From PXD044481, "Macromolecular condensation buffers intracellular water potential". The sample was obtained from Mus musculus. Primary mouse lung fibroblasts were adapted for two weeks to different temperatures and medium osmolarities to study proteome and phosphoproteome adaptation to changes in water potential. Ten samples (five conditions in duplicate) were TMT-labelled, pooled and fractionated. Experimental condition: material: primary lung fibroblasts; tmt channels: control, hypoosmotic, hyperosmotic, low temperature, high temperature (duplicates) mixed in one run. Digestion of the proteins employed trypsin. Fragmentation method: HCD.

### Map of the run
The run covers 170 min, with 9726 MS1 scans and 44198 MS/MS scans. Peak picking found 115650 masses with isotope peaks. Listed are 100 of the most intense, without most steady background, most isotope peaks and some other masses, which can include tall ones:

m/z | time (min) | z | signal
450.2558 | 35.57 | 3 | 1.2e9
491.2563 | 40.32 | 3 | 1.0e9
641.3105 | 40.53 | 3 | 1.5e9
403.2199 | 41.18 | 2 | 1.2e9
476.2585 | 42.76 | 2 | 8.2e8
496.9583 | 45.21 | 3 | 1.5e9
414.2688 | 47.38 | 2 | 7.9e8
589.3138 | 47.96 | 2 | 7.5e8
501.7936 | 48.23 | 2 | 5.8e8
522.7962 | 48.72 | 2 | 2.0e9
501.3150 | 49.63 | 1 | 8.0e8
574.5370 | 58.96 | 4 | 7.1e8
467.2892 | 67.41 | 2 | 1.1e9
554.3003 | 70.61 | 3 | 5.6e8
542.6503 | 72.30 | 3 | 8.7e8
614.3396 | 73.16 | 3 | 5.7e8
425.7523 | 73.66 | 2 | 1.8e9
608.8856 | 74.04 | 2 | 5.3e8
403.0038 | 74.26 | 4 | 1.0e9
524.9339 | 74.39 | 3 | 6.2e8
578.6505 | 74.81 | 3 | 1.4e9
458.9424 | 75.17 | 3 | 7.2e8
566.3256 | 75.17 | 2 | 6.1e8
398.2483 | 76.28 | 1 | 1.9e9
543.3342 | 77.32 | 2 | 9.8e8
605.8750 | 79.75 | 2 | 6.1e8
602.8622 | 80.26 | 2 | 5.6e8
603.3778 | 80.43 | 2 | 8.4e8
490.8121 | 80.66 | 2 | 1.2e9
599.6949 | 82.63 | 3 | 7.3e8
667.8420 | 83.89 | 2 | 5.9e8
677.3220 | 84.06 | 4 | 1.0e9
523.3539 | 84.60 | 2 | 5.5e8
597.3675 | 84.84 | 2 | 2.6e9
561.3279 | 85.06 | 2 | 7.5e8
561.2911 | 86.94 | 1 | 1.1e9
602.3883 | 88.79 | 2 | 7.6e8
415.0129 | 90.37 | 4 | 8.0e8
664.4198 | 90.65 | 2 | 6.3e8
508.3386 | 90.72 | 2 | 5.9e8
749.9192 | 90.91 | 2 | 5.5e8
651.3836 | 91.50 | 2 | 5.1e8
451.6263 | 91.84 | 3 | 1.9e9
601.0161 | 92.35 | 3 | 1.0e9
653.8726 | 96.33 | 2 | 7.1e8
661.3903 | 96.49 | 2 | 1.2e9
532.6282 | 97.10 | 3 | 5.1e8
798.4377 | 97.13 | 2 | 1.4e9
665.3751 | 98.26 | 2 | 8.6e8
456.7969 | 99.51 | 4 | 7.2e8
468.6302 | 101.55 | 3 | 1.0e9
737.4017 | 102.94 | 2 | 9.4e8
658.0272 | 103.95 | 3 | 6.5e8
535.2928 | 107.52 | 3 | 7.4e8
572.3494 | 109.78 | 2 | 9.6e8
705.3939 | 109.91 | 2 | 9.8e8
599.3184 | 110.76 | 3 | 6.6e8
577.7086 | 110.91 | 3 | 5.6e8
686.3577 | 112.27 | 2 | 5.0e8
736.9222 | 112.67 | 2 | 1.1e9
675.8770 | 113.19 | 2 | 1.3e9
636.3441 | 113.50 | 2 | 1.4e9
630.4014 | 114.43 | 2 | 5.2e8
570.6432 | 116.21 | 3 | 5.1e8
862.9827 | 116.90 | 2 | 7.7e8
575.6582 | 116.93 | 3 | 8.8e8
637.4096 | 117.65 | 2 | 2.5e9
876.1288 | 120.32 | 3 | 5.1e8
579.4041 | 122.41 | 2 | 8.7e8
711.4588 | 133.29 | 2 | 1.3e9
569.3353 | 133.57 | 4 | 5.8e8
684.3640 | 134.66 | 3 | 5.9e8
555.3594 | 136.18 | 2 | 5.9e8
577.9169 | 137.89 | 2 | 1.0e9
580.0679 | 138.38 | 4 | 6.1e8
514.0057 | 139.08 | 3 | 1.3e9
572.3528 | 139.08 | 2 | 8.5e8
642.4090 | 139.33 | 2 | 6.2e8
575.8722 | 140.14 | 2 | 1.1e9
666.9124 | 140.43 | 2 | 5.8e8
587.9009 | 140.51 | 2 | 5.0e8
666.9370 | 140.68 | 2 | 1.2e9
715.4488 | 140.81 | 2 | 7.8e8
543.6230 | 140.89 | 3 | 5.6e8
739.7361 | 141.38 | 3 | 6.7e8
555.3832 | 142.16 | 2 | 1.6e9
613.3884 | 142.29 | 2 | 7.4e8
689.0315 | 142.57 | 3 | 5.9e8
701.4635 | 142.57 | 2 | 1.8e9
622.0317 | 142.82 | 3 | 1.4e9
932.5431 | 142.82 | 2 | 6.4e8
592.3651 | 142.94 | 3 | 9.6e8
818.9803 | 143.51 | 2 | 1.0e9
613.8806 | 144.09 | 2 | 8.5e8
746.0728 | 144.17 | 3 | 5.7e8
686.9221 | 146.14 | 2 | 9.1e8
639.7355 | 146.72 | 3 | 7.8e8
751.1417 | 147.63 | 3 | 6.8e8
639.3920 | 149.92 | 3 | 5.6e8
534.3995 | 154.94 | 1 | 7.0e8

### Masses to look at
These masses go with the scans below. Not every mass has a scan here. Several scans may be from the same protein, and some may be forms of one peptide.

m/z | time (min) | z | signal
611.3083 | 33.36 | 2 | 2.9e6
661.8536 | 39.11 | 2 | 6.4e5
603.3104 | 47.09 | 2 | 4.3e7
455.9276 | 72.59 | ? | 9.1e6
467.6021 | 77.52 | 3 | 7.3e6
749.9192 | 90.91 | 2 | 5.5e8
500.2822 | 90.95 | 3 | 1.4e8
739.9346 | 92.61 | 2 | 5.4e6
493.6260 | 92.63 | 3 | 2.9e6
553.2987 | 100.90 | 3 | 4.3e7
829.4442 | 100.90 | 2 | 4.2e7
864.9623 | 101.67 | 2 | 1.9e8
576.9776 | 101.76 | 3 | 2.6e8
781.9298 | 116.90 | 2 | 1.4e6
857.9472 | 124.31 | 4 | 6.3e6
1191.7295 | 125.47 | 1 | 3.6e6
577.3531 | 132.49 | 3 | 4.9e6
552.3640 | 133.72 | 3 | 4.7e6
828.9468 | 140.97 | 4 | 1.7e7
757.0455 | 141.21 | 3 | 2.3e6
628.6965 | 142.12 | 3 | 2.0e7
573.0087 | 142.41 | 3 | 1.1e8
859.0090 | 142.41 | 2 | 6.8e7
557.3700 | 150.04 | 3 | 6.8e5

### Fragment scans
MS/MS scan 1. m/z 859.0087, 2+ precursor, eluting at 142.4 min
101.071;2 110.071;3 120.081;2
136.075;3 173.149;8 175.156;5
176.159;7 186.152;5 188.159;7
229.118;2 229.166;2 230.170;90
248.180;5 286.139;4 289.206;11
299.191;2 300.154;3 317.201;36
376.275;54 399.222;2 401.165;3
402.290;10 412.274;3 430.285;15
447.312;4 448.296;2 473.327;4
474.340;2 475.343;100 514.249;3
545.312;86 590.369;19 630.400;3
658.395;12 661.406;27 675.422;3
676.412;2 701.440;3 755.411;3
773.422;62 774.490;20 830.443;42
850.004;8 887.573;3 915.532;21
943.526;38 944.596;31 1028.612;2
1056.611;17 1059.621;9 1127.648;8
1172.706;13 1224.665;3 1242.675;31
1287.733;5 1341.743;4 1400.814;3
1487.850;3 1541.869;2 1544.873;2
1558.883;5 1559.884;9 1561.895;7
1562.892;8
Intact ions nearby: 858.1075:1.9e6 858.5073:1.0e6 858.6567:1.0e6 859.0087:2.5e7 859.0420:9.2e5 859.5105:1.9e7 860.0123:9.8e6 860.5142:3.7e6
Annotated peaks: 376.275 [y1 +K[TMT6plex]]; 475.343 [y2 +V]; 590.369 [y3 +D]; 661.406 [y4 +A]; 774.490 [y5 +I]; 887.573 [y6 +I]; 944.596 [y7 +G]; 1059.621 [y8 +D]; 1172.706 [y9 +L]; 1287.733 [y10 +D]; 1400.814 [y11 +L]; 317.201 [b1 +[TMT6plex]-S]; 430.285 [b2 +L]; 545.312 [b3 +D]; 658.395 [b4 +L]; 773.422 [b5 +D]; 830.443 [b6 +G]; 943.526 [b7 +I]; 1056.611 [b8 +I]; 1127.648 [b9 +A]; 1242.675 [b10 +D]; 1341.743 [b11 +V]; 412.274 [b2-H2O]; 755.411 [b5-H2O]; 1224.665 [b10-H2O]; 289.206 [a1]; 402.290 [a2]; 630.400 [a4]; 915.532 [a7]; 1028.612 [a8]; 850.004 [precursor-H2O++]; 229.118 [int. LD]; 286.139 [int. LDG]; 300.154 [int. IAD]; 399.222 [int. LDGI]; 401.165 [int. DLDG]; 230.170 [tag ion]
Interpretation: [TMT6plex]-SLDLDGIIADVK[TMT6plex]
Match confidence: 99%
Close rivals: none close
Source protein: Keratin, type II cytoskeletal 7 (Krt7, Q9DCV7) (or a close relative)

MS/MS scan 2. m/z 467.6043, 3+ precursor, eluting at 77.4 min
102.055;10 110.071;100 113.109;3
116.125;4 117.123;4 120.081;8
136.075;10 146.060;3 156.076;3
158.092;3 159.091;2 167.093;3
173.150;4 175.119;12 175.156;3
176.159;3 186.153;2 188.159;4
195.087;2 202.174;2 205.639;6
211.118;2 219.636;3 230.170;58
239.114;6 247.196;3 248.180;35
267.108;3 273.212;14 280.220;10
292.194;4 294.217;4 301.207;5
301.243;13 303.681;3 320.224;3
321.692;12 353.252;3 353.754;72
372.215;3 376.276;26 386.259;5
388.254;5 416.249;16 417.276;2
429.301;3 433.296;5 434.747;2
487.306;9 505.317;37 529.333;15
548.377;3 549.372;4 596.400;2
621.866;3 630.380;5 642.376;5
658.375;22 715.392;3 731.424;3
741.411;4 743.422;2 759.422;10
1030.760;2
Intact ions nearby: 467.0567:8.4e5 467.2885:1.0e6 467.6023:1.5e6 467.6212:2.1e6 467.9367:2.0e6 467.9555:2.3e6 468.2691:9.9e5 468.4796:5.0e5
Annotated peaks: 376.276 [y1 +K[TMT6plex]]; 505.317 [y2 +E]; 642.376 [y3 +H]; 321.692 [y3++]; 743.422 [y4 +T]; 372.215 [y4++]; 416.249 [b1 +[TMT6plex]-W]; 529.333 [b2 +L]; 658.375 [b3 +E]; 759.422 [b4 +T]; 487.306 [y2-H2O]; 741.411 [b4-H2O]; 388.254 [a1]; 630.380 [a3]; 731.424 [a4]; 211.118 [int. TH-CO]; 239.114 [int. TH]; 267.108 [int. HE]; 102.055 [immonium E]; 110.071 [immonium H]; 159.091 [immonium W]; 230.170 [tag ion]
Interpretation: [TMT6plex]-WLETHEK[TMT6plex]
Match confidence: 99%
Close rivals: none close
Source protein: WD repeat, SAM and U-box domain-containing protein 1 (Wdsub1, Q9D0I6)

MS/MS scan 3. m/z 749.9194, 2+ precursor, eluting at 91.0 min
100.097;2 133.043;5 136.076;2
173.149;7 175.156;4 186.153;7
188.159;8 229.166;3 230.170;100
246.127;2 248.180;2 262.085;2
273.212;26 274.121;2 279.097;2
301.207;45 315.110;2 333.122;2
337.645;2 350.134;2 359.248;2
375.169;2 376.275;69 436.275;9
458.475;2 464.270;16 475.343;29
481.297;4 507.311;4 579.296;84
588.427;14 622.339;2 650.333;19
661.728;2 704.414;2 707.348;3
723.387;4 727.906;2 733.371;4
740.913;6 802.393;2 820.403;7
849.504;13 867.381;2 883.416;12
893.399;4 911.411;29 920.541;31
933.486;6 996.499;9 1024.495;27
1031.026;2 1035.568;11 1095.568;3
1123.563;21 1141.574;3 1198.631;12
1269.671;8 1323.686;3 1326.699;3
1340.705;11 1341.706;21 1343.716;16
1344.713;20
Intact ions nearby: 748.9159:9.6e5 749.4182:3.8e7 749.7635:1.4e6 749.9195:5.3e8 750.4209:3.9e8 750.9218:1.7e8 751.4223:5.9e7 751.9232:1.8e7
Annotated peaks: 376.275 [y1 +K[TMT6plex]]; 475.343 [y2 +V]; 588.427 [y3 +L]; 849.504 [y5 +TC[Carbamidomethyl]]; 920.541 [y6 +A]; 1035.568 [y7 +D]; 1198.631 [y8 +Y]; 301.207 [b1 +[TMT6plex]-A]; 464.270 [b2 +Y]; 579.296 [b3 +D]; 650.333 [b4 +A]; 911.411 [b6 +TC[Carbamidomethyl]]; 1024.495 [b7 +L]; 1123.563 [b8 +V]; 359.248 [y1-NH3]; 733.371 [b5-H2O]; 893.399 [b6-H2O]; 273.212 [a1]; 436.275 [a2]; 622.339 [a4]; 883.416 [a6]; 996.499 [a7]; 1095.568 [a8]; 740.913 [precursor-H2O++]; 246.127 [int. C[Carbamidomethyl]L-CO]; 262.085 [int. TC[Carbamidomethyl]]; 274.121 [int. C[Carbamidomethyl]L]; 279.097 [int. YD]; 315.110 [int. ATC[Carbamidomethyl]-H2O]; 333.122 [int. ATC[Carbamidomethyl]]; 350.134 [int. YDA]; 375.169 [int. TC[Carbamidomethyl]L]; 133.043 [immonium C(cam)]; 136.076 [immonium Y]; 230.170 [tag ion]
Interpretation: [TMT6plex]-AYDATC[Carbamidomethyl]LVK[TMT6plex]
Match confidence: 99%
Close rivals: none close
Source protein: S-formylglutathione hydrolase (Esd, Q9R0P3)

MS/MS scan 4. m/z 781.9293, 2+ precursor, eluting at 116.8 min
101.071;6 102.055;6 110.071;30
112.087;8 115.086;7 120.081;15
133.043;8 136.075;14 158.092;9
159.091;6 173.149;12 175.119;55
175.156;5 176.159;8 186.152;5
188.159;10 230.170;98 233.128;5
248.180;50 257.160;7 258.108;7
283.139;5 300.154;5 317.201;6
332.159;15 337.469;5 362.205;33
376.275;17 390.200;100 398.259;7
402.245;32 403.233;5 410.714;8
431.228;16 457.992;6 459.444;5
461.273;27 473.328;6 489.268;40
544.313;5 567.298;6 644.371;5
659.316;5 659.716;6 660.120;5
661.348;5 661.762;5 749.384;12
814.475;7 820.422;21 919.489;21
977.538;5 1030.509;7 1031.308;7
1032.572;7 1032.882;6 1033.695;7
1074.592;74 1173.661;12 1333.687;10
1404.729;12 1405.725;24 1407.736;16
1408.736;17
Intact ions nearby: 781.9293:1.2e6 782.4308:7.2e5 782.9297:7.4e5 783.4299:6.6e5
Annotated peaks: 175.119 [y1 +R]; 402.245 [y4 +GAV]; 644.371 [y6 +IE]; 814.475 [y8 +AV]; 977.538 [y9 +Y]; 1074.592 [y10 +P]; 1173.661 [y11 +V]; 390.200 [b1 +[TMT6plex]-C[Carbamidomethyl]]; 489.268 [b2 +V]; 749.384 [b4 +PY]; 820.422 [b5 +A]; 919.489 [b6 +V]; 1032.572 [b7 +I]; 158.092 [y1-NH3]; 257.160 [y2-NH3]; 362.205 [a1]; 461.273 [a2]; 258.108 [int. EGA]; 300.154 [int. IEG]; 332.159 [int. PYA]; 431.228 [int. VPYA]; 544.313 [int. PYAVI]; 102.055 [immonium E]; 112.087 [immonium R-NH3]; 133.043 [immonium C(cam)]; 136.075 [immonium Y]; 230.170 [tag ion]
Interpretation: [TMT6plex]-C[Carbamidomethyl]VPYAVIEGAVR
Match confidence: 99%
Close rivals: none close
Source protein: Mitochondrial ubiquitin ligase activator of NFKB 1 (Mul1, Q8VCM5)

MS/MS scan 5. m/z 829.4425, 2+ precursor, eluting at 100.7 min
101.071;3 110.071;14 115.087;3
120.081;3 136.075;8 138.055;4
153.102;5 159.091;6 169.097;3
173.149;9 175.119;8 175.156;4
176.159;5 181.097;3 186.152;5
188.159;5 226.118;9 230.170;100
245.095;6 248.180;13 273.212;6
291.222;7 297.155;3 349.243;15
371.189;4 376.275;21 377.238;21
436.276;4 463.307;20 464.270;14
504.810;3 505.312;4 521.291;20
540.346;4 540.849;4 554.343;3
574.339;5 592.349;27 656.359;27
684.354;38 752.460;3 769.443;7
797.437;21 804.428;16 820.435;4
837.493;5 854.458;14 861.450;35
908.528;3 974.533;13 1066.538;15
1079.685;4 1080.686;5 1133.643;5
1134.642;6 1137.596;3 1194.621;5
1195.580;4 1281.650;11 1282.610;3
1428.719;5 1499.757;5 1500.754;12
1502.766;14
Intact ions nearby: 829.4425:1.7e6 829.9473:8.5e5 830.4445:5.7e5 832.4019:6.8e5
Annotated peaks: 376.275 [y1 +K[TMT6plex]]; 463.307 [y2 +S]; 592.349 [y3 +E]; 804.428 [y5 +PD]; 861.450 [y6 +G]; 974.533 [y7 +L]; 1137.596 [y8 +Y]; 1194.621 [y9 +G]; 1281.650 [y10 +S]; 377.238 [b1 +[TMT6plex]-F]; 464.270 [b2 +S]; 521.291 [b3 +G]; 684.354 [b4 +Y]; 797.437 [b5 +L]; 854.458 [b6 +G]; 1066.538 [b8 +PD]; 1195.580 [b9 +E]; 1282.610 [b10 +S]; 574.339 [y3-H2O]; 349.243 [a1]; 436.276 [a2]; 656.359 [a4]; 769.443 [a5]; 820.435 [precursor-H2O++]; 120.081 [immonium F]; 136.075 [immonium Y]; 230.170 [tag ion]
Interpretation: [TMT6plex]-FSGYLGPDESK[TMT6plex]
Match confidence: 99%
Close rivals: none close
Source protein: S-formylglutathione hydrolase (Esd, Q9R0P3)

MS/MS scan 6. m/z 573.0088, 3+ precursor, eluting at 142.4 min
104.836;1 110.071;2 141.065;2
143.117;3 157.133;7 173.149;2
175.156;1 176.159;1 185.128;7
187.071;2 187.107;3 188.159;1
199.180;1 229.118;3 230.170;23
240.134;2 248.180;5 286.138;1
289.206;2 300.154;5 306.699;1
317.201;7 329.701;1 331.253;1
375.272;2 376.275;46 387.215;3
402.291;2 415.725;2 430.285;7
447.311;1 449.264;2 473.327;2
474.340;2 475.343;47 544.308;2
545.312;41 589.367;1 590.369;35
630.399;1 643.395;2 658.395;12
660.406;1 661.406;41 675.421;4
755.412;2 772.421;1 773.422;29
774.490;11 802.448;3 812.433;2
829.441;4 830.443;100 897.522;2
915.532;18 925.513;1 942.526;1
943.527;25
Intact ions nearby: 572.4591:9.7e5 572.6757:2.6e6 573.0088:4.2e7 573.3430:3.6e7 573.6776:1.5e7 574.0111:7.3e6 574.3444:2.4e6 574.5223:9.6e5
The same neutral mass as scan 1, at another charge and at about the same time. Recurring here: scan 1's b5, b6, b7, y1, y2, y3, y4 and y5.
Annotated peaks: 376.275 [y1 +K[TMT6plex]]; 475.343 [y2 +V]; 590.369 [y3 +D]; 661.406 [y4 +A]; 774.490 [y5 +I]; 317.201 [b1 +[TMT6plex]-S]; 430.285 [b2 +L]; 545.312 [b3 +D]; 658.395 [b4 +L]; 773.422 [b5 +D]; 830.443 [b6 +G]; 943.527 [b7 +I]; 643.395 [y4-H2O]; 755.412 [b5-H2O]; 812.433 [b6-H2O]; 925.513 [b7-H2O]; 289.206 [a1]; 402.291 [a2]; 630.399 [a4]; 802.448 [a6]; 915.532 [a7]; 157.133 [int. IA-CO]; 185.128 [int. IA]; 187.071 [int. AD]; 229.118 [int. LD]; 286.138 [int. LDG]; 300.154 [int. IAD]; 230.170 [tag ion]
Interpretation: [TMT6plex]-SLDLDGIIADVK[TMT6plex]
Match confidence: 99%
Close rivals: none close
Source protein: Keratin, type II cytoskeletal 7 (Krt7, Q9DCV7) (or a close relative)

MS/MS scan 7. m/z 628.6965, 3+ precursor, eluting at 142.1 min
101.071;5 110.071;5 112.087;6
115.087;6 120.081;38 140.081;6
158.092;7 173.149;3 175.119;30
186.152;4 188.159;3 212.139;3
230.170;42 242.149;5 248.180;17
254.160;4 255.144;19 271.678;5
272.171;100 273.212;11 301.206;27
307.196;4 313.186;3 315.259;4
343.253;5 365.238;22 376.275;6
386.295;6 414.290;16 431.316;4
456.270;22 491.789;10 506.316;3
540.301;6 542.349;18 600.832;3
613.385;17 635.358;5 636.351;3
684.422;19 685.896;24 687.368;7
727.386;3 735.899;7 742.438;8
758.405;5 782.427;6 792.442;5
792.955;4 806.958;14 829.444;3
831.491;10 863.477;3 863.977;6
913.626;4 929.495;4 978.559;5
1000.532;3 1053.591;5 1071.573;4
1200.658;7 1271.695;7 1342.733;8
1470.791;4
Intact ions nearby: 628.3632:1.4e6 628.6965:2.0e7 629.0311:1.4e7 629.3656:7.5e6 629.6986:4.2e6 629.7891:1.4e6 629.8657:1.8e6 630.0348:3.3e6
Annotated peaks: 376.275 [y1 +K[TMT6plex]]; 1271.695 [y9]; 636.351 [y9++]; 1342.733 [y10 +A]; 792.442 [y13++ +GAI]; 301.206 [b1 +[TMT6plex]-A]; 542.349 [b4 +GAI]; 613.385 [b5 +A]; 273.212 [a1]; 242.149 [int. GAI]; 313.186 [int. GAIA]; 112.087 [immonium R-NH3]; 120.081 [immonium F]; 230.170 [tag ion]
Interpretation: [TMT6plex]-AGAIASRMSFSSLK[TMT6plex]
Match confidence: 90%
Close rivals: none close
Source protein: Merlin (Nf2, P46662)

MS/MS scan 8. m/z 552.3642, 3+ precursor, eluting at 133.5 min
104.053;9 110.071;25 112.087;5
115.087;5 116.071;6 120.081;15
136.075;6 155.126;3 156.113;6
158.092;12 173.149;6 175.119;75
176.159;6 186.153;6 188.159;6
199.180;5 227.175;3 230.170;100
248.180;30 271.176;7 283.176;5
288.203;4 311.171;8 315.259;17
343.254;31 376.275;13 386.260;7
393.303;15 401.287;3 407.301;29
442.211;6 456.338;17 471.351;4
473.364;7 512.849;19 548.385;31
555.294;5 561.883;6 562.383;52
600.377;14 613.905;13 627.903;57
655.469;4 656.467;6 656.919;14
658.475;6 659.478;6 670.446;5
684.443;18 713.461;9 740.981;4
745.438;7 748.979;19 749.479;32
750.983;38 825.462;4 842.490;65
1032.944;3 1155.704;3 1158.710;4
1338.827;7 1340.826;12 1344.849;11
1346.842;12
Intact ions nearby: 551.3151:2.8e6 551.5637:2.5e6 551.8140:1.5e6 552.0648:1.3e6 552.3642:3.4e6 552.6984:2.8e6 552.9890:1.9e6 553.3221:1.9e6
Annotated peaks: 175.119 [y1 +R]; 288.203 [y2 +L]; 401.287 [y3 +L]; 745.438 [y7]; 842.490 [y8 +P]; 600.377 [y9++ +K[TMT6plex]]; 656.919 [y10++ +L]; 343.254 [b1 +[TMT6plex]-L]; 456.338 [b2 +L]; 407.301 [b3++ +K[TMT6plex]]; 512.849 [b6++ +PGG]; 562.383 [b7++ +V]; 627.903 [b8++ +M]; 684.443 [b9++ +L]; 740.981 [b10++ +L]; 158.092 [y1-NH3]; 271.176 [y2-NH3]; 825.462 [y8-NH3]; 315.259 [a1]; 199.180 [int. LL-CO]; 227.175 [int. LL]; 311.171 [int. PGGV]; 442.211 [int. PGGVM]; 471.351 [int. LK[TMT6plex]]; 555.294 [int. PGGVML]; 104.053 [immonium M]; 112.087 [immonium R-NH3]; 230.170 [tag ion]
Interpretation: [TMT6plex]-LLK[TMT6plex]PGGVMLLR
Match confidence: 99%
Close rivals: none close
Source protein: tRNA N(3)-cytidine methyltransferase METTL2 (Mettl2, Q8BMK1)

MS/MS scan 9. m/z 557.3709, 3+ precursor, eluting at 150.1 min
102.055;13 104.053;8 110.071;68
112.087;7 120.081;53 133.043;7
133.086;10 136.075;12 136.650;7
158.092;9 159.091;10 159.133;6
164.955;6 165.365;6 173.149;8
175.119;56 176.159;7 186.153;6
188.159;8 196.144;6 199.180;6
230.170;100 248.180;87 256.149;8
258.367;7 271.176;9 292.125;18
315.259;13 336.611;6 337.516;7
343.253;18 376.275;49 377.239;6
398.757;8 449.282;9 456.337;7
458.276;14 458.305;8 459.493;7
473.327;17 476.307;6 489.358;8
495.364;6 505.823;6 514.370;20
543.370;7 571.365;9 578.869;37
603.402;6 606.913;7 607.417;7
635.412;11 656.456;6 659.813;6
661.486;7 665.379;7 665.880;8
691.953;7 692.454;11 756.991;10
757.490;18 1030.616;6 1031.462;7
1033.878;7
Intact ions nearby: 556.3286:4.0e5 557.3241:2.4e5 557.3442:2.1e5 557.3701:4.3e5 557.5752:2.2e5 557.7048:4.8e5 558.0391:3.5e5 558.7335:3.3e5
Annotated peaks: 175.119 [y1 +R]; 514.370 [y4 +LLL]; 606.913 [y8++]; 343.253 [b1 +[TMT6plex]-I]; 458.276 [b2 +D]; 571.365 [b3 +L]; 578.869 [b6++ +LK[TMT6plex]D]; 635.412 [b7++ +L]; 691.953 [b8++ +L]; 158.092 [y1-NH3]; 271.176 [y2-NH3]; 315.259 [a1]; 543.370 [a3]; 112.087 [immonium R-NH3]; 230.170 [tag ion]; 607.417 [y8++ isotope]; 692.454 [b8++ isotope]
Interpretation: [TMT6plex]-IDLLK[TMT6plex]DLLLR
Match confidence: 85%
Close rivals: none close
Source protein: Syntaxin-8 (Stx8, O88983)

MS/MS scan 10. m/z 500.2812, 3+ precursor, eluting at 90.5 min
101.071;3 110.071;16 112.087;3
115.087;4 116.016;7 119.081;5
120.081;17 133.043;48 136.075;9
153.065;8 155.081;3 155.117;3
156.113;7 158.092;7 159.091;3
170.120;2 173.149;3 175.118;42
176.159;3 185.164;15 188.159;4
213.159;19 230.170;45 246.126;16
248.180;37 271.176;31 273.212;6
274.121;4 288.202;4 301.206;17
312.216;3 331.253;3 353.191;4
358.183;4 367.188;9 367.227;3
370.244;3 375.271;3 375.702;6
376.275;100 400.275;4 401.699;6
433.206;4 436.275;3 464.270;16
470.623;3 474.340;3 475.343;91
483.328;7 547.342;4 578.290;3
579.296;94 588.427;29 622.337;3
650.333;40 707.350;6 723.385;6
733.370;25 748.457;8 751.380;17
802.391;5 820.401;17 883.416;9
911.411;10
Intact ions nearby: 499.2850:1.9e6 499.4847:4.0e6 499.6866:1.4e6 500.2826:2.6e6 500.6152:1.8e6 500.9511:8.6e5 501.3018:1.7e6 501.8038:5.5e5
Same neutral mass as scan 3, at another charge and at about the same time. The peaks in common include scan 3's b1, b2, b3, b4, b6, y1, y2 and y3.
Annotated peaks: 376.275 [y1 +K[TMT6plex]]; 475.343 [y2 +V]; 588.427 [y3 +L]; 748.457 [y4 +C[Carbamidomethyl]]; 301.206 [b1 +[TMT6plex]-A]; 464.270 [b2 +Y]; 579.296 [b3 +D]; 650.333 [b4 +A]; 751.380 [b5 +T]; 911.411 [b6 +C[Carbamidomethyl]]; 733.370 [b5-H2O]; 273.212 [a1]; 436.275 [a2]; 622.337 [a4]; 723.385 [a5]; 883.416 [a6]; 185.164 [int. LV-CO]; 213.159 [int. LV]; 246.126 [int. C[Carbamidomethyl]L-CO]; 274.121 [int. C[Carbamidomethyl]L]; 133.043 [immonium C(cam)]; 136.075 [immonium Y]; 230.170 [tag ion]
Interpretation: [TMT6plex]-AYDATC[Carbamidomethyl]LVK[TMT6plex]
Match confidence: 99%
Close rivals: none close
Source protein: S-formylglutathione hydrolase (Esd, Q9R0P3)

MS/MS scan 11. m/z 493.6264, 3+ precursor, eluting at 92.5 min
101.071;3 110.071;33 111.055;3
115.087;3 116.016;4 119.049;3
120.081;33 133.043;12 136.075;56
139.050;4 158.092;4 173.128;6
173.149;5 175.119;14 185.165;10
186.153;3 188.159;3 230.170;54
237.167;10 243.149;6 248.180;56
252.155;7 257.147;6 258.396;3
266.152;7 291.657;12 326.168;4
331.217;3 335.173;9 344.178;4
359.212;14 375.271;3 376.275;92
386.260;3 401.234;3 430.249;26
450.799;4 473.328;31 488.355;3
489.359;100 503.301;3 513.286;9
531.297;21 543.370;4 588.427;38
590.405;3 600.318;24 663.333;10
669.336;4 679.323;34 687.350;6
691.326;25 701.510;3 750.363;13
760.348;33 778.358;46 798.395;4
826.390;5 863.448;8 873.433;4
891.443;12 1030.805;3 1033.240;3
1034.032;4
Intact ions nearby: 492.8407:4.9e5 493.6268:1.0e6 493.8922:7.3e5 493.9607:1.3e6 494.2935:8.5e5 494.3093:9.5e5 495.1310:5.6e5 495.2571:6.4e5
Annotated peaks: 376.275 [y1 +K[TMT6plex]]; 489.359 [y2 +L]; 588.427 [y3 +V]; 701.510 [y4 +L]; 359.212 [b1 +[TMT6plex]-E]; 430.249 [b2 +A]; 531.297 [b3 +T]; 691.326 [b4 +C[Carbamidomethyl]]; 778.358 [b5 +S]; 891.443 [b6 +L]; 386.260 [y5-NH3++]; 513.286 [b3-H2O]; 760.348 [b5-H2O]; 873.433 [b6-H2O]; 331.217 [a1]; 503.301 [a3]; 663.333 [a4]; 750.363 [a5]; 863.448 [a6]; 133.043 [immonium C(cam)]; 230.170 [tag ion]
Interpretation: [TMT6plex]-EATC[Carbamidomethyl]SLVLK[TMT6plex]
Match confidence: 99%
Close rivals: none close
Source protein: Follistatin-related protein 3 (Fstl3, Q9EQC7)

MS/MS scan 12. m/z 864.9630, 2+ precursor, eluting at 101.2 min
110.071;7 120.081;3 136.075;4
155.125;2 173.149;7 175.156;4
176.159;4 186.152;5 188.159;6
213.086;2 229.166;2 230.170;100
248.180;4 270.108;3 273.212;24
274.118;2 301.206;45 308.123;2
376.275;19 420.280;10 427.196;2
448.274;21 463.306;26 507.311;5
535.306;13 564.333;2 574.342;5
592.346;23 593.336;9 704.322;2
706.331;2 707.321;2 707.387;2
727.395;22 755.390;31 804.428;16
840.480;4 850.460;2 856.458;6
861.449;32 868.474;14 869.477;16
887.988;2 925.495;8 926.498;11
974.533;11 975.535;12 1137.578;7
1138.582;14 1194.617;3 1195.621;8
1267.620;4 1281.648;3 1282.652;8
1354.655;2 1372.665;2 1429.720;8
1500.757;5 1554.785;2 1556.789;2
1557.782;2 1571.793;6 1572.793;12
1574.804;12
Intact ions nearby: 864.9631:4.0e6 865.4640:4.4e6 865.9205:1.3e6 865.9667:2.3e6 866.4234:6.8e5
Against scan 5, this peptide measures about 71.04 Da heavier. Recurring here: that scan's y1, y2, y3, y5, y6, y7, y9 and y10. Shifted by that mass: scan 5's b1 to 448.274 (b2 here), b2 to 535.306 (b3 here), b4 to 755.390 (b5 here), b5 to 868.474 (b6 here), b6 to 925.495 (b7 here).
Annotated peaks: 376.275 [y1 +K[TMT6plex]]; 463.306 [y2 +S]; 592.346 [y3 +E]; 804.428 [y5 +PD]; 861.449 [y6 +G]; 974.533 [y7 +L]; 1194.617 [y9 +GY]; 1281.648 [y10 +S]; 301.206 [b1 +[TMT6plex]-A]; 448.274 [b2 +F]; 535.306 [b3 +S]; 755.390 [b5 +GY]; 868.474 [b6 +L]; 925.495 [b7 +G]; 1137.578 [b9 +PD]; 574.342 [y3-H2O]; 850.460 [b6-H2O]; 273.212 [a1]; 420.280 [a2]; 507.311 [a3]; 727.395 [a5]; 840.480 [a6]; 213.086 [int. PD]; 270.108 [int. GPD]; 308.123 [int. SGY]; 120.081 [immonium F]; 136.075 [immonium Y]; 230.170 [tag ion]; 869.477 [b6 isotope]; 975.535 [y7 isotope]
Interpretation: [TMT6plex]-AFSGYLGPDESK[TMT6plex]
Match confidence: 99%
Close rivals: none close
Source protein: S-formylglutathione hydrolase (Esd, Q9R0P3)

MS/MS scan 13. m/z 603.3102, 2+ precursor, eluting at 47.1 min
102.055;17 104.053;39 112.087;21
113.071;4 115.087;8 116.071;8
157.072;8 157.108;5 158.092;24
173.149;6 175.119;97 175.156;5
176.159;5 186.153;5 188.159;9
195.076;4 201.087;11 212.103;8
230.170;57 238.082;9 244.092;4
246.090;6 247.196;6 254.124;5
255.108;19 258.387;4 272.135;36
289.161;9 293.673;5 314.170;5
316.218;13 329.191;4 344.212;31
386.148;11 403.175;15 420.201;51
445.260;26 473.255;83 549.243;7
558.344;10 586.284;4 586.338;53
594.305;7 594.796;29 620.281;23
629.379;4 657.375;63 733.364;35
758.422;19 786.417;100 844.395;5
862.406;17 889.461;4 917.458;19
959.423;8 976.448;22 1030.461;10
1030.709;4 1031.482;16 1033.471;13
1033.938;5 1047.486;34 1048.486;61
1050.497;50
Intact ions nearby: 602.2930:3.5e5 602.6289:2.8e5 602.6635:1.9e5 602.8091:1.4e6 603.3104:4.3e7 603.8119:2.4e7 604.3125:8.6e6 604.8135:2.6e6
Annotated peaks: 175.119 [y1 +R]; 289.161 [y2 +N]; 420.201 [y3 +M]; 549.243 [y4 +E]; 620.281 [y5 +A]; 733.364 [y6 +I]; 862.406 [y7 +E]; 344.212 [b1 +[TMT6plex]-N]; 473.255 [b2 +E]; 586.338 [b3 +I]; 657.375 [b4 +A]; 786.417 [b5 +E]; 917.458 [b6 +M]; 157.108 [y1-H2O]; 158.092 [y1-NH3]; 272.135 [y2-NH3]; 403.175 [y3-NH3]; 844.395 [y7-H2O]; 316.218 [a1]; 445.260 [a2]; 558.344 [a3]; 629.379 [a4]; 758.422 [a5]; 889.461 [a6]; 594.305 [precursor-H2O++]; 594.796 [precursor-NH3++]; 201.087 [int. AE]; 246.090 [int. MN]; 314.170 [int. EIA]; 102.055 [immonium E]; 104.053 [immonium M]; 112.087 [immonium R-NH3]; 230.170 [tag ion]
Interpretation: [TMT6plex]-NEIAEMNR
Match confidence: 99%
Close rivals: none close
Source protein: Keratin, type II cytoskeletal 7 (Krt7, Q9DCV7) (or a close relative)

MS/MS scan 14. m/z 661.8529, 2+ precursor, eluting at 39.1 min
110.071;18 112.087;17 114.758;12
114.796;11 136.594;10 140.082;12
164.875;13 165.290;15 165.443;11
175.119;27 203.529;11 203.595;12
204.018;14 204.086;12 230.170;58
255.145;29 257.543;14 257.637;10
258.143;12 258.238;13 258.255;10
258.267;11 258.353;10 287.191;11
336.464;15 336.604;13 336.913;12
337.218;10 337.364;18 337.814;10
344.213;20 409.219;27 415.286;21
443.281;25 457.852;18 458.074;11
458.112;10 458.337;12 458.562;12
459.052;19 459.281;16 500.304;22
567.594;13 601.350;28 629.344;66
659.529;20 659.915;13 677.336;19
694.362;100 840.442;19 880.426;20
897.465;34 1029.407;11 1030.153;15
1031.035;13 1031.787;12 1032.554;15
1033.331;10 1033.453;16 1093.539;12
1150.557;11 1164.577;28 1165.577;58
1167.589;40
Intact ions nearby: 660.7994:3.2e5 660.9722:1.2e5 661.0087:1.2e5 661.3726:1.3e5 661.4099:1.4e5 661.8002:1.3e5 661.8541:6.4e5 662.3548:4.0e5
Annotated peaks: 175.119 [y1 +R]; 694.362 [y8]; 880.426 [y10 +GE]; 287.191 [b1 +[TMT6plex]-G]; 344.213 [b2 +G]; 443.281 [b3 +V]; 500.304 [b4 +G]; 629.344 [b5 +E]; 840.442 [b8 +PGG]; 897.465 [b9 +G]; 255.145 [y2-NH3]; 409.219 [y4-NH3]; 677.336 [y8-NH3]; 415.286 [a3]; 601.350 [a5]; 112.087 [immonium R-NH3]; 230.170 [tag ion]
Interpretation: [TMT6plex]-GGVGEPGGGPGPR
Match confidence: 99%
Close rivals: none close
Source protein: Fatty acid desaturase 3 (Fads3, Q9JJE7)

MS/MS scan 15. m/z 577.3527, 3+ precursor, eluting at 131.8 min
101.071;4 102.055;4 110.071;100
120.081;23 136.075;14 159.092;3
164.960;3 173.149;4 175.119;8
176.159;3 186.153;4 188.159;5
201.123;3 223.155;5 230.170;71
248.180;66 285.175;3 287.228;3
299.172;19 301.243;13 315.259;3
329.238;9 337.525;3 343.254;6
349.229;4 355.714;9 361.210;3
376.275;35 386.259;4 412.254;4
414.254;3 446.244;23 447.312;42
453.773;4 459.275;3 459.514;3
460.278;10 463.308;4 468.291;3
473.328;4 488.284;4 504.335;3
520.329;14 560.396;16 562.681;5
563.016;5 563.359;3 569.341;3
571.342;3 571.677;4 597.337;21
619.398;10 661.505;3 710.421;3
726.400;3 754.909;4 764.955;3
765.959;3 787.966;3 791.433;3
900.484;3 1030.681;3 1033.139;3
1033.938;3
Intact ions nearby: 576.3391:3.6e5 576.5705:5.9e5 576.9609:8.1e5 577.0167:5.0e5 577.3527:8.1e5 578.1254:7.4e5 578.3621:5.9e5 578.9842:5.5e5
Annotated peaks: none made
Interpretation: none found

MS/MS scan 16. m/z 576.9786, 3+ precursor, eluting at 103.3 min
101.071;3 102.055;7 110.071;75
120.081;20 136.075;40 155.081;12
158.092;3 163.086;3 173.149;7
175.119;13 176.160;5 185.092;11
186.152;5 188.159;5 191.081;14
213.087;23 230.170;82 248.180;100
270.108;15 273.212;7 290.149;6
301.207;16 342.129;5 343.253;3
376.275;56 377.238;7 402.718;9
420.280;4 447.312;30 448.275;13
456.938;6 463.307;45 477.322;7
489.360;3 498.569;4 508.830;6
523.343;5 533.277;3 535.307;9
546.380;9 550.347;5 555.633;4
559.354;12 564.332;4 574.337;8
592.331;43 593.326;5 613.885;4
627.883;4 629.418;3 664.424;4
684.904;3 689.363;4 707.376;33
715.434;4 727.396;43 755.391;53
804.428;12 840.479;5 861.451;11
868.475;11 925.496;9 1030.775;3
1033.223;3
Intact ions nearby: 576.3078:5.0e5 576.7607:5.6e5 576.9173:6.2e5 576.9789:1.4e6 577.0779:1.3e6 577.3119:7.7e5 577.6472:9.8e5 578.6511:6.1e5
The same neutral mass as scan 12, in a different charge state, but 2 min later. The peaks in common include scan 12's b3, b5, b6, b7, y1, y2, y5 and y6.
Annotated peaks: 376.275 [y1 +K[TMT6plex]]; 463.307 [y2 +S]; 707.376 [y4 +DE]; 804.428 [y5 +P]; 402.718 [y5++]; 861.451 [y6 +G]; 301.207 [b1 +[TMT6plex]-A]; 448.275 [b2 +F]; 535.307 [b3 +S]; 592.331 [b4 +G]; 755.391 [b5 +Y]; 868.475 [b6 +L]; 925.496 [b7 +G]; 574.337 [y3-H2O]; 689.363 [y4-H2O]; 273.212 [a1]; 420.280 [a2]; 564.332 [a4]; 727.396 [a5]; 840.479 [a6]; 155.081 [int. GP]; 185.092 [int. PD-CO]; 213.087 [int. PD]; 270.108 [int. GPD]; 342.129 [int. PDE]; 102.055 [immonium E]; 120.081 [immonium F]; 136.075 [immonium Y]; 230.170 [tag ion]
Interpretation: [TMT6plex]-AFSGYLGPDESK[TMT6plex]
Match confidence: 99%
Close rivals: none close
Source protein: S-formylglutathione hydrolase (Esd, Q9R0P3)

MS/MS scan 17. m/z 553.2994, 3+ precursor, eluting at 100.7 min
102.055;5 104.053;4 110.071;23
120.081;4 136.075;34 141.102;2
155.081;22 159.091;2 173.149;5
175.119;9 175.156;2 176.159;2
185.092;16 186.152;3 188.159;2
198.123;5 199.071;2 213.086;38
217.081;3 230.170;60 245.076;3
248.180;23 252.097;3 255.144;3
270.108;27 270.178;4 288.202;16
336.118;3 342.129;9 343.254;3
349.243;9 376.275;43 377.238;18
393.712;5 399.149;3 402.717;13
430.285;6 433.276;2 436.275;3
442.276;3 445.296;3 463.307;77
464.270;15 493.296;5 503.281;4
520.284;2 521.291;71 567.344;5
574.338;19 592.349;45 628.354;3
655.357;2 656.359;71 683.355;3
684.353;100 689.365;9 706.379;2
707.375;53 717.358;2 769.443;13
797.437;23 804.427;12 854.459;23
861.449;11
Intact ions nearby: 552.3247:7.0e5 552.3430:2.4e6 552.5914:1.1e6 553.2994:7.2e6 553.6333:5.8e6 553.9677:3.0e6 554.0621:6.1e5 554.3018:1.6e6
The same neutral mass as scan 5, in a different charge state and at about the same time. Recurring here: that scan's b4, b5, b6, y1, y2, y3, y5 and y6.
Annotated peaks: 376.275 [y1 +K[TMT6plex]]; 463.307 [y2 +S]; 592.349 [y3 +E]; 707.375 [y4 +D]; 804.427 [y5 +P]; 402.717 [y5++]; 861.449 [y6 +G]; 377.238 [b1 +[TMT6plex]-F]; 464.270 [b2 +S]; 521.291 [b3 +G]; 684.353 [b4 +Y]; 797.437 [b5 +L]; 854.459 [b6 +G]; 445.296 [y2-H2O]; 574.338 [y3-H2O]; 689.365 [y4-H2O]; 393.712 [y5-H2O++]; 503.281 [b3-H2O]; 349.243 [a1]; 436.275 [a2]; 493.296 [a3]; 656.359 [a4]; 769.443 [a5]; 155.081 [int. GP]; 185.092 [int. PD-CO]; 199.071 [int. ES-H2O]; 213.086 [int. PD]; 217.081 [int. ES]; 245.076 [int. DE]; 270.108 [int. GPD]; 342.129 [int. PDE]; 399.149 [int. GPDE]; 102.055 [immonium E]; 120.081 [immonium F]; 136.075 [immonium Y]; 230.170 [tag ion]
Interpretation: [TMT6plex]-FSGYLGPDESK[TMT6plex]
Match confidence: 99%
Close rivals: none close
Source protein: S-formylglutathione hydrolase (Esd, Q9R0P3)

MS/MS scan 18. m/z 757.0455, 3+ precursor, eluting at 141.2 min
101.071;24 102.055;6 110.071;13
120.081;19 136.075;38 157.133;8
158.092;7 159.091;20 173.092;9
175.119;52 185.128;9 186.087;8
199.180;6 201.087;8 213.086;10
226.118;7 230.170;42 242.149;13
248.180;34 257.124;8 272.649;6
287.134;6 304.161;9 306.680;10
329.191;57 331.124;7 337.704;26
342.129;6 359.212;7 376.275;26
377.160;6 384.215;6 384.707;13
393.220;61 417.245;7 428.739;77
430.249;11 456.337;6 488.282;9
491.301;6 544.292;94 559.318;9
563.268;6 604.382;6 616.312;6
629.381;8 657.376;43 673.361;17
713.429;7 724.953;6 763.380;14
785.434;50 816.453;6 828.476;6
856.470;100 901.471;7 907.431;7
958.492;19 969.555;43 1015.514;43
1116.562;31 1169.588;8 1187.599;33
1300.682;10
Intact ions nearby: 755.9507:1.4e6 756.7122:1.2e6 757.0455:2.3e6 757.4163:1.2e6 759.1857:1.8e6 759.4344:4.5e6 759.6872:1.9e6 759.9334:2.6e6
Annotated peaks: 175.119 [y1 +R]; 563.268 [b3 +[TMT6plex]-MDS]; 763.380 [b5 +LS]; 907.431 [b7 +SG]; 158.092 [y1-NH3]; 102.055 [immonium E]; 120.081 [immonium F]; 230.170 [tag ion]
Interpretation: [TMT6plex]-MDSLSSGIPDEFIC[Carbamidomethyl]PITR at M+2
Match confidence: 30%
Close rivals: [TMT6plex]-AELNFGAITLNSMDATSER - 20%
Source protein: WD repeat, SAM and U-box domain-containing protein 1 (Wdsub1, Q9D0I6), if the peptide is right

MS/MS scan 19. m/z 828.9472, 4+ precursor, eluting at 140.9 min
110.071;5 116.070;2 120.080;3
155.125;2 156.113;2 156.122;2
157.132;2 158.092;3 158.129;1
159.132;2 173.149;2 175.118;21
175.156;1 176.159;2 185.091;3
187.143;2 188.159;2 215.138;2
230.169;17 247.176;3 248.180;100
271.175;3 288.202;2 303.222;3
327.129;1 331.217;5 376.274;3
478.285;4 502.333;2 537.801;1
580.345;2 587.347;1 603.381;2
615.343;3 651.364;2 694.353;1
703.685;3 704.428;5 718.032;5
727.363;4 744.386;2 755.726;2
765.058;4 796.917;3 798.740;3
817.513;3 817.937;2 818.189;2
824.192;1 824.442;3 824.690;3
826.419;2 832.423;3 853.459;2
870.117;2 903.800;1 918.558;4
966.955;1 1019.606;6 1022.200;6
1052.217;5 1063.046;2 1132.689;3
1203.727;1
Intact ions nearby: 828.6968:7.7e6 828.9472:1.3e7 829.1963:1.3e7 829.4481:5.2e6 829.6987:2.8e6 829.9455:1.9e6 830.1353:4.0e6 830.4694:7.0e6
Annotated peaks: 376.274 [y1 +K[TMT6plex]]; 796.917 [b10++]; 853.459 [b11++ +L]; 824.442 [precursor-H2O++++]; 824.690 [precursor-NH3++++]; 120.080 [immonium F]; 230.169 [tag ion]
Interpretation: [TMT6plex]-K[TMT6plex]DDEFLSNGQLLPDNFIAAC[Carbamidomethyl]TEK[TMT6plex]
Match confidence: 35%
Close rivals: none close
Source protein: S-formylglutathione hydrolase (Esd, Q9R0P3), if the peptide is right

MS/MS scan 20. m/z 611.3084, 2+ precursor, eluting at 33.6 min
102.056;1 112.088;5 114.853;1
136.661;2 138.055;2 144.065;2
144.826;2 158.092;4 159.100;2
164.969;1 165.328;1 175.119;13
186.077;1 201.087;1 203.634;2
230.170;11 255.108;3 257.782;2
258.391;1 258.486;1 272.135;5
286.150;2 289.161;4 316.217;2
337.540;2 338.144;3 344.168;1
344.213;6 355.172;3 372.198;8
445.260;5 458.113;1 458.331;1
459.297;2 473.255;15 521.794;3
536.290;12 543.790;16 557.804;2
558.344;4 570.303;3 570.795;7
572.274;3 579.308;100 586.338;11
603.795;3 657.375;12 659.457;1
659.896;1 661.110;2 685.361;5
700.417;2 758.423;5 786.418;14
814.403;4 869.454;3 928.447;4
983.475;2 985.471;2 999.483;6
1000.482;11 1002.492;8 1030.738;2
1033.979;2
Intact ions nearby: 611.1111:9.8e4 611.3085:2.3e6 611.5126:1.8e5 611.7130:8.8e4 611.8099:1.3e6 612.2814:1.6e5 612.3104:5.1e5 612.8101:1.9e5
Compared with scan 13, this peptide measures about 16.00 Da heavier. Shared peaks include that scan's b1, b2, b3, b4, b5, y1 and y2.
Annotated peaks: 175.119 [y1 +R]; 289.161 [y2 +N]; 344.213 [b1 +[TMT6plex]-N]; 473.255 [b2 +E]; 586.338 [b3 +I]; 657.375 [b4 +A]; 786.418 [b5 +E]; 158.092 [y1-NH3]; 272.135 [y2-NH3]; 372.198 [y3-CH4SO]; 572.274 [y5-CH4SO]; 685.361 [y6-CH4SO]; 814.403 [y7-CH4SO]; 869.454 [b6-CH4SO]; 316.217 [a1]; 445.260 [a2]; 558.344 [a3]; 758.423 [a5]; 579.308 [precursor-CH4SO++]; 102.056 [immonium E]; 112.088 [immonium R-NH3]; 230.170 [tag ion]
Interpretation: [TMT6plex]-NEIAEM[Oxidation]NR
Match confidence: 99%
Close rivals: none close
Source protein: Keratin, type II cytoskeletal 7 (Krt7, Q9DCV7) (or a close relative)

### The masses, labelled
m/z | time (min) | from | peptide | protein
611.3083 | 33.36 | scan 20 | [TMT6plex]-NEIAEM[Oxidation]NR | Krt7 (or a close relative)
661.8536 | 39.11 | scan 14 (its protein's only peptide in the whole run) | [TMT6plex]-GGVGEPGGGPGPR | Fads3 (rests on one peptide)
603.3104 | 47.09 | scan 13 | [TMT6plex]-NEIAEMNR | Krt7 (or a close relative)
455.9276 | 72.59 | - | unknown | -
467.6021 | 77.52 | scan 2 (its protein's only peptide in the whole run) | [TMT6plex]-WLETHEK[TMT6plex] | Wdsub1 (rests on one peptide)
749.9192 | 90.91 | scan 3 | [TMT6plex]-AYDATC[Carbamidomethyl]LVK[TMT6plex] | Esd
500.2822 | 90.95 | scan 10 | [TMT6plex]-AYDATC[Carbamidomethyl]LVK[TMT6plex] | Esd
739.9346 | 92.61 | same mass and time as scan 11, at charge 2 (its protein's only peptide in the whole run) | [TMT6plex]-EATC[Carbamidomethyl]SLVLK[TMT6plex] | Fstl3 (rests on one peptide)
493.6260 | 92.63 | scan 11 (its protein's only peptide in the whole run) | [TMT6plex]-EATC[Carbamidomethyl]SLVLK[TMT6plex] | Fstl3 (rests on one peptide)
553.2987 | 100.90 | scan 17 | [TMT6plex]-FSGYLGPDESK[TMT6plex] | Esd
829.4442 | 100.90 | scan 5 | [TMT6plex]-FSGYLGPDESK[TMT6plex] | Esd
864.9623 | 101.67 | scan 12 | [TMT6plex]-AFSGYLGPDESK[TMT6plex] | Esd
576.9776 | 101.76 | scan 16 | [TMT6plex]-AFSGYLGPDESK[TMT6plex] | Esd
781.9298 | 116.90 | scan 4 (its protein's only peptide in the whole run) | [TMT6plex]-C[Carbamidomethyl]VPYAVIEGAVR | Mul1 (rests on one peptide)
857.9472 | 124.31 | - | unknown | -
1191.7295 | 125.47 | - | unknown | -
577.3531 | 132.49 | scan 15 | unknown | -
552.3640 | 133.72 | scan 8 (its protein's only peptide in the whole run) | [TMT6plex]-LLK[TMT6plex]PGGVMLLR | Mettl2 (rests on one peptide)
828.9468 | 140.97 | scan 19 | [TMT6plex]-K[TMT6plex]DDEFLSNGQLLPDNFIAAC[Carbamidomethyl]TEK[TMT6plex] (only a guess) | Esd, if the peptide is right
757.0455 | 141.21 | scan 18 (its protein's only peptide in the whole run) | [TMT6plex]-MDSLSSGIPDEFIC[Carbamidomethyl]PITR at M+2 (only a guess) | Wdsub1, if the peptide is right (rests on one peptide)
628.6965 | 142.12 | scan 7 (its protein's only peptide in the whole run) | [TMT6plex]-AGAIASRMSFSSLK[TMT6plex] | Nf2 (rests on one peptide)
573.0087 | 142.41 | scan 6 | [TMT6plex]-SLDLDGIIADVK[TMT6plex] | Krt7 (or a close relative)
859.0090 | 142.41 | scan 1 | [TMT6plex]-SLDLDGIIADVK[TMT6plex] | Krt7 (or a close relative)
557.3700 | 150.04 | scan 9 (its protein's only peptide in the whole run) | [TMT6plex]-IDLLK[TMT6plex]DLLLR | Stx8 (rests on one peptide)

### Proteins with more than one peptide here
- Scans 1, 6, 13 and 20: 2 peptides of Keratin, type II cytoskeletal 7 (Krt7, Q9DCV7). These scans cover residues 248-259 and 300-307 of its 457 residues.
- Scans 3, 5, 10, 12, 16 and 17: 3 peptides of S-formylglutathione hydrolase (Esd, Q9R0P3). These scans cover residues 187-198 and 201-209 of its 282 residues. Scan 19 may belong here too.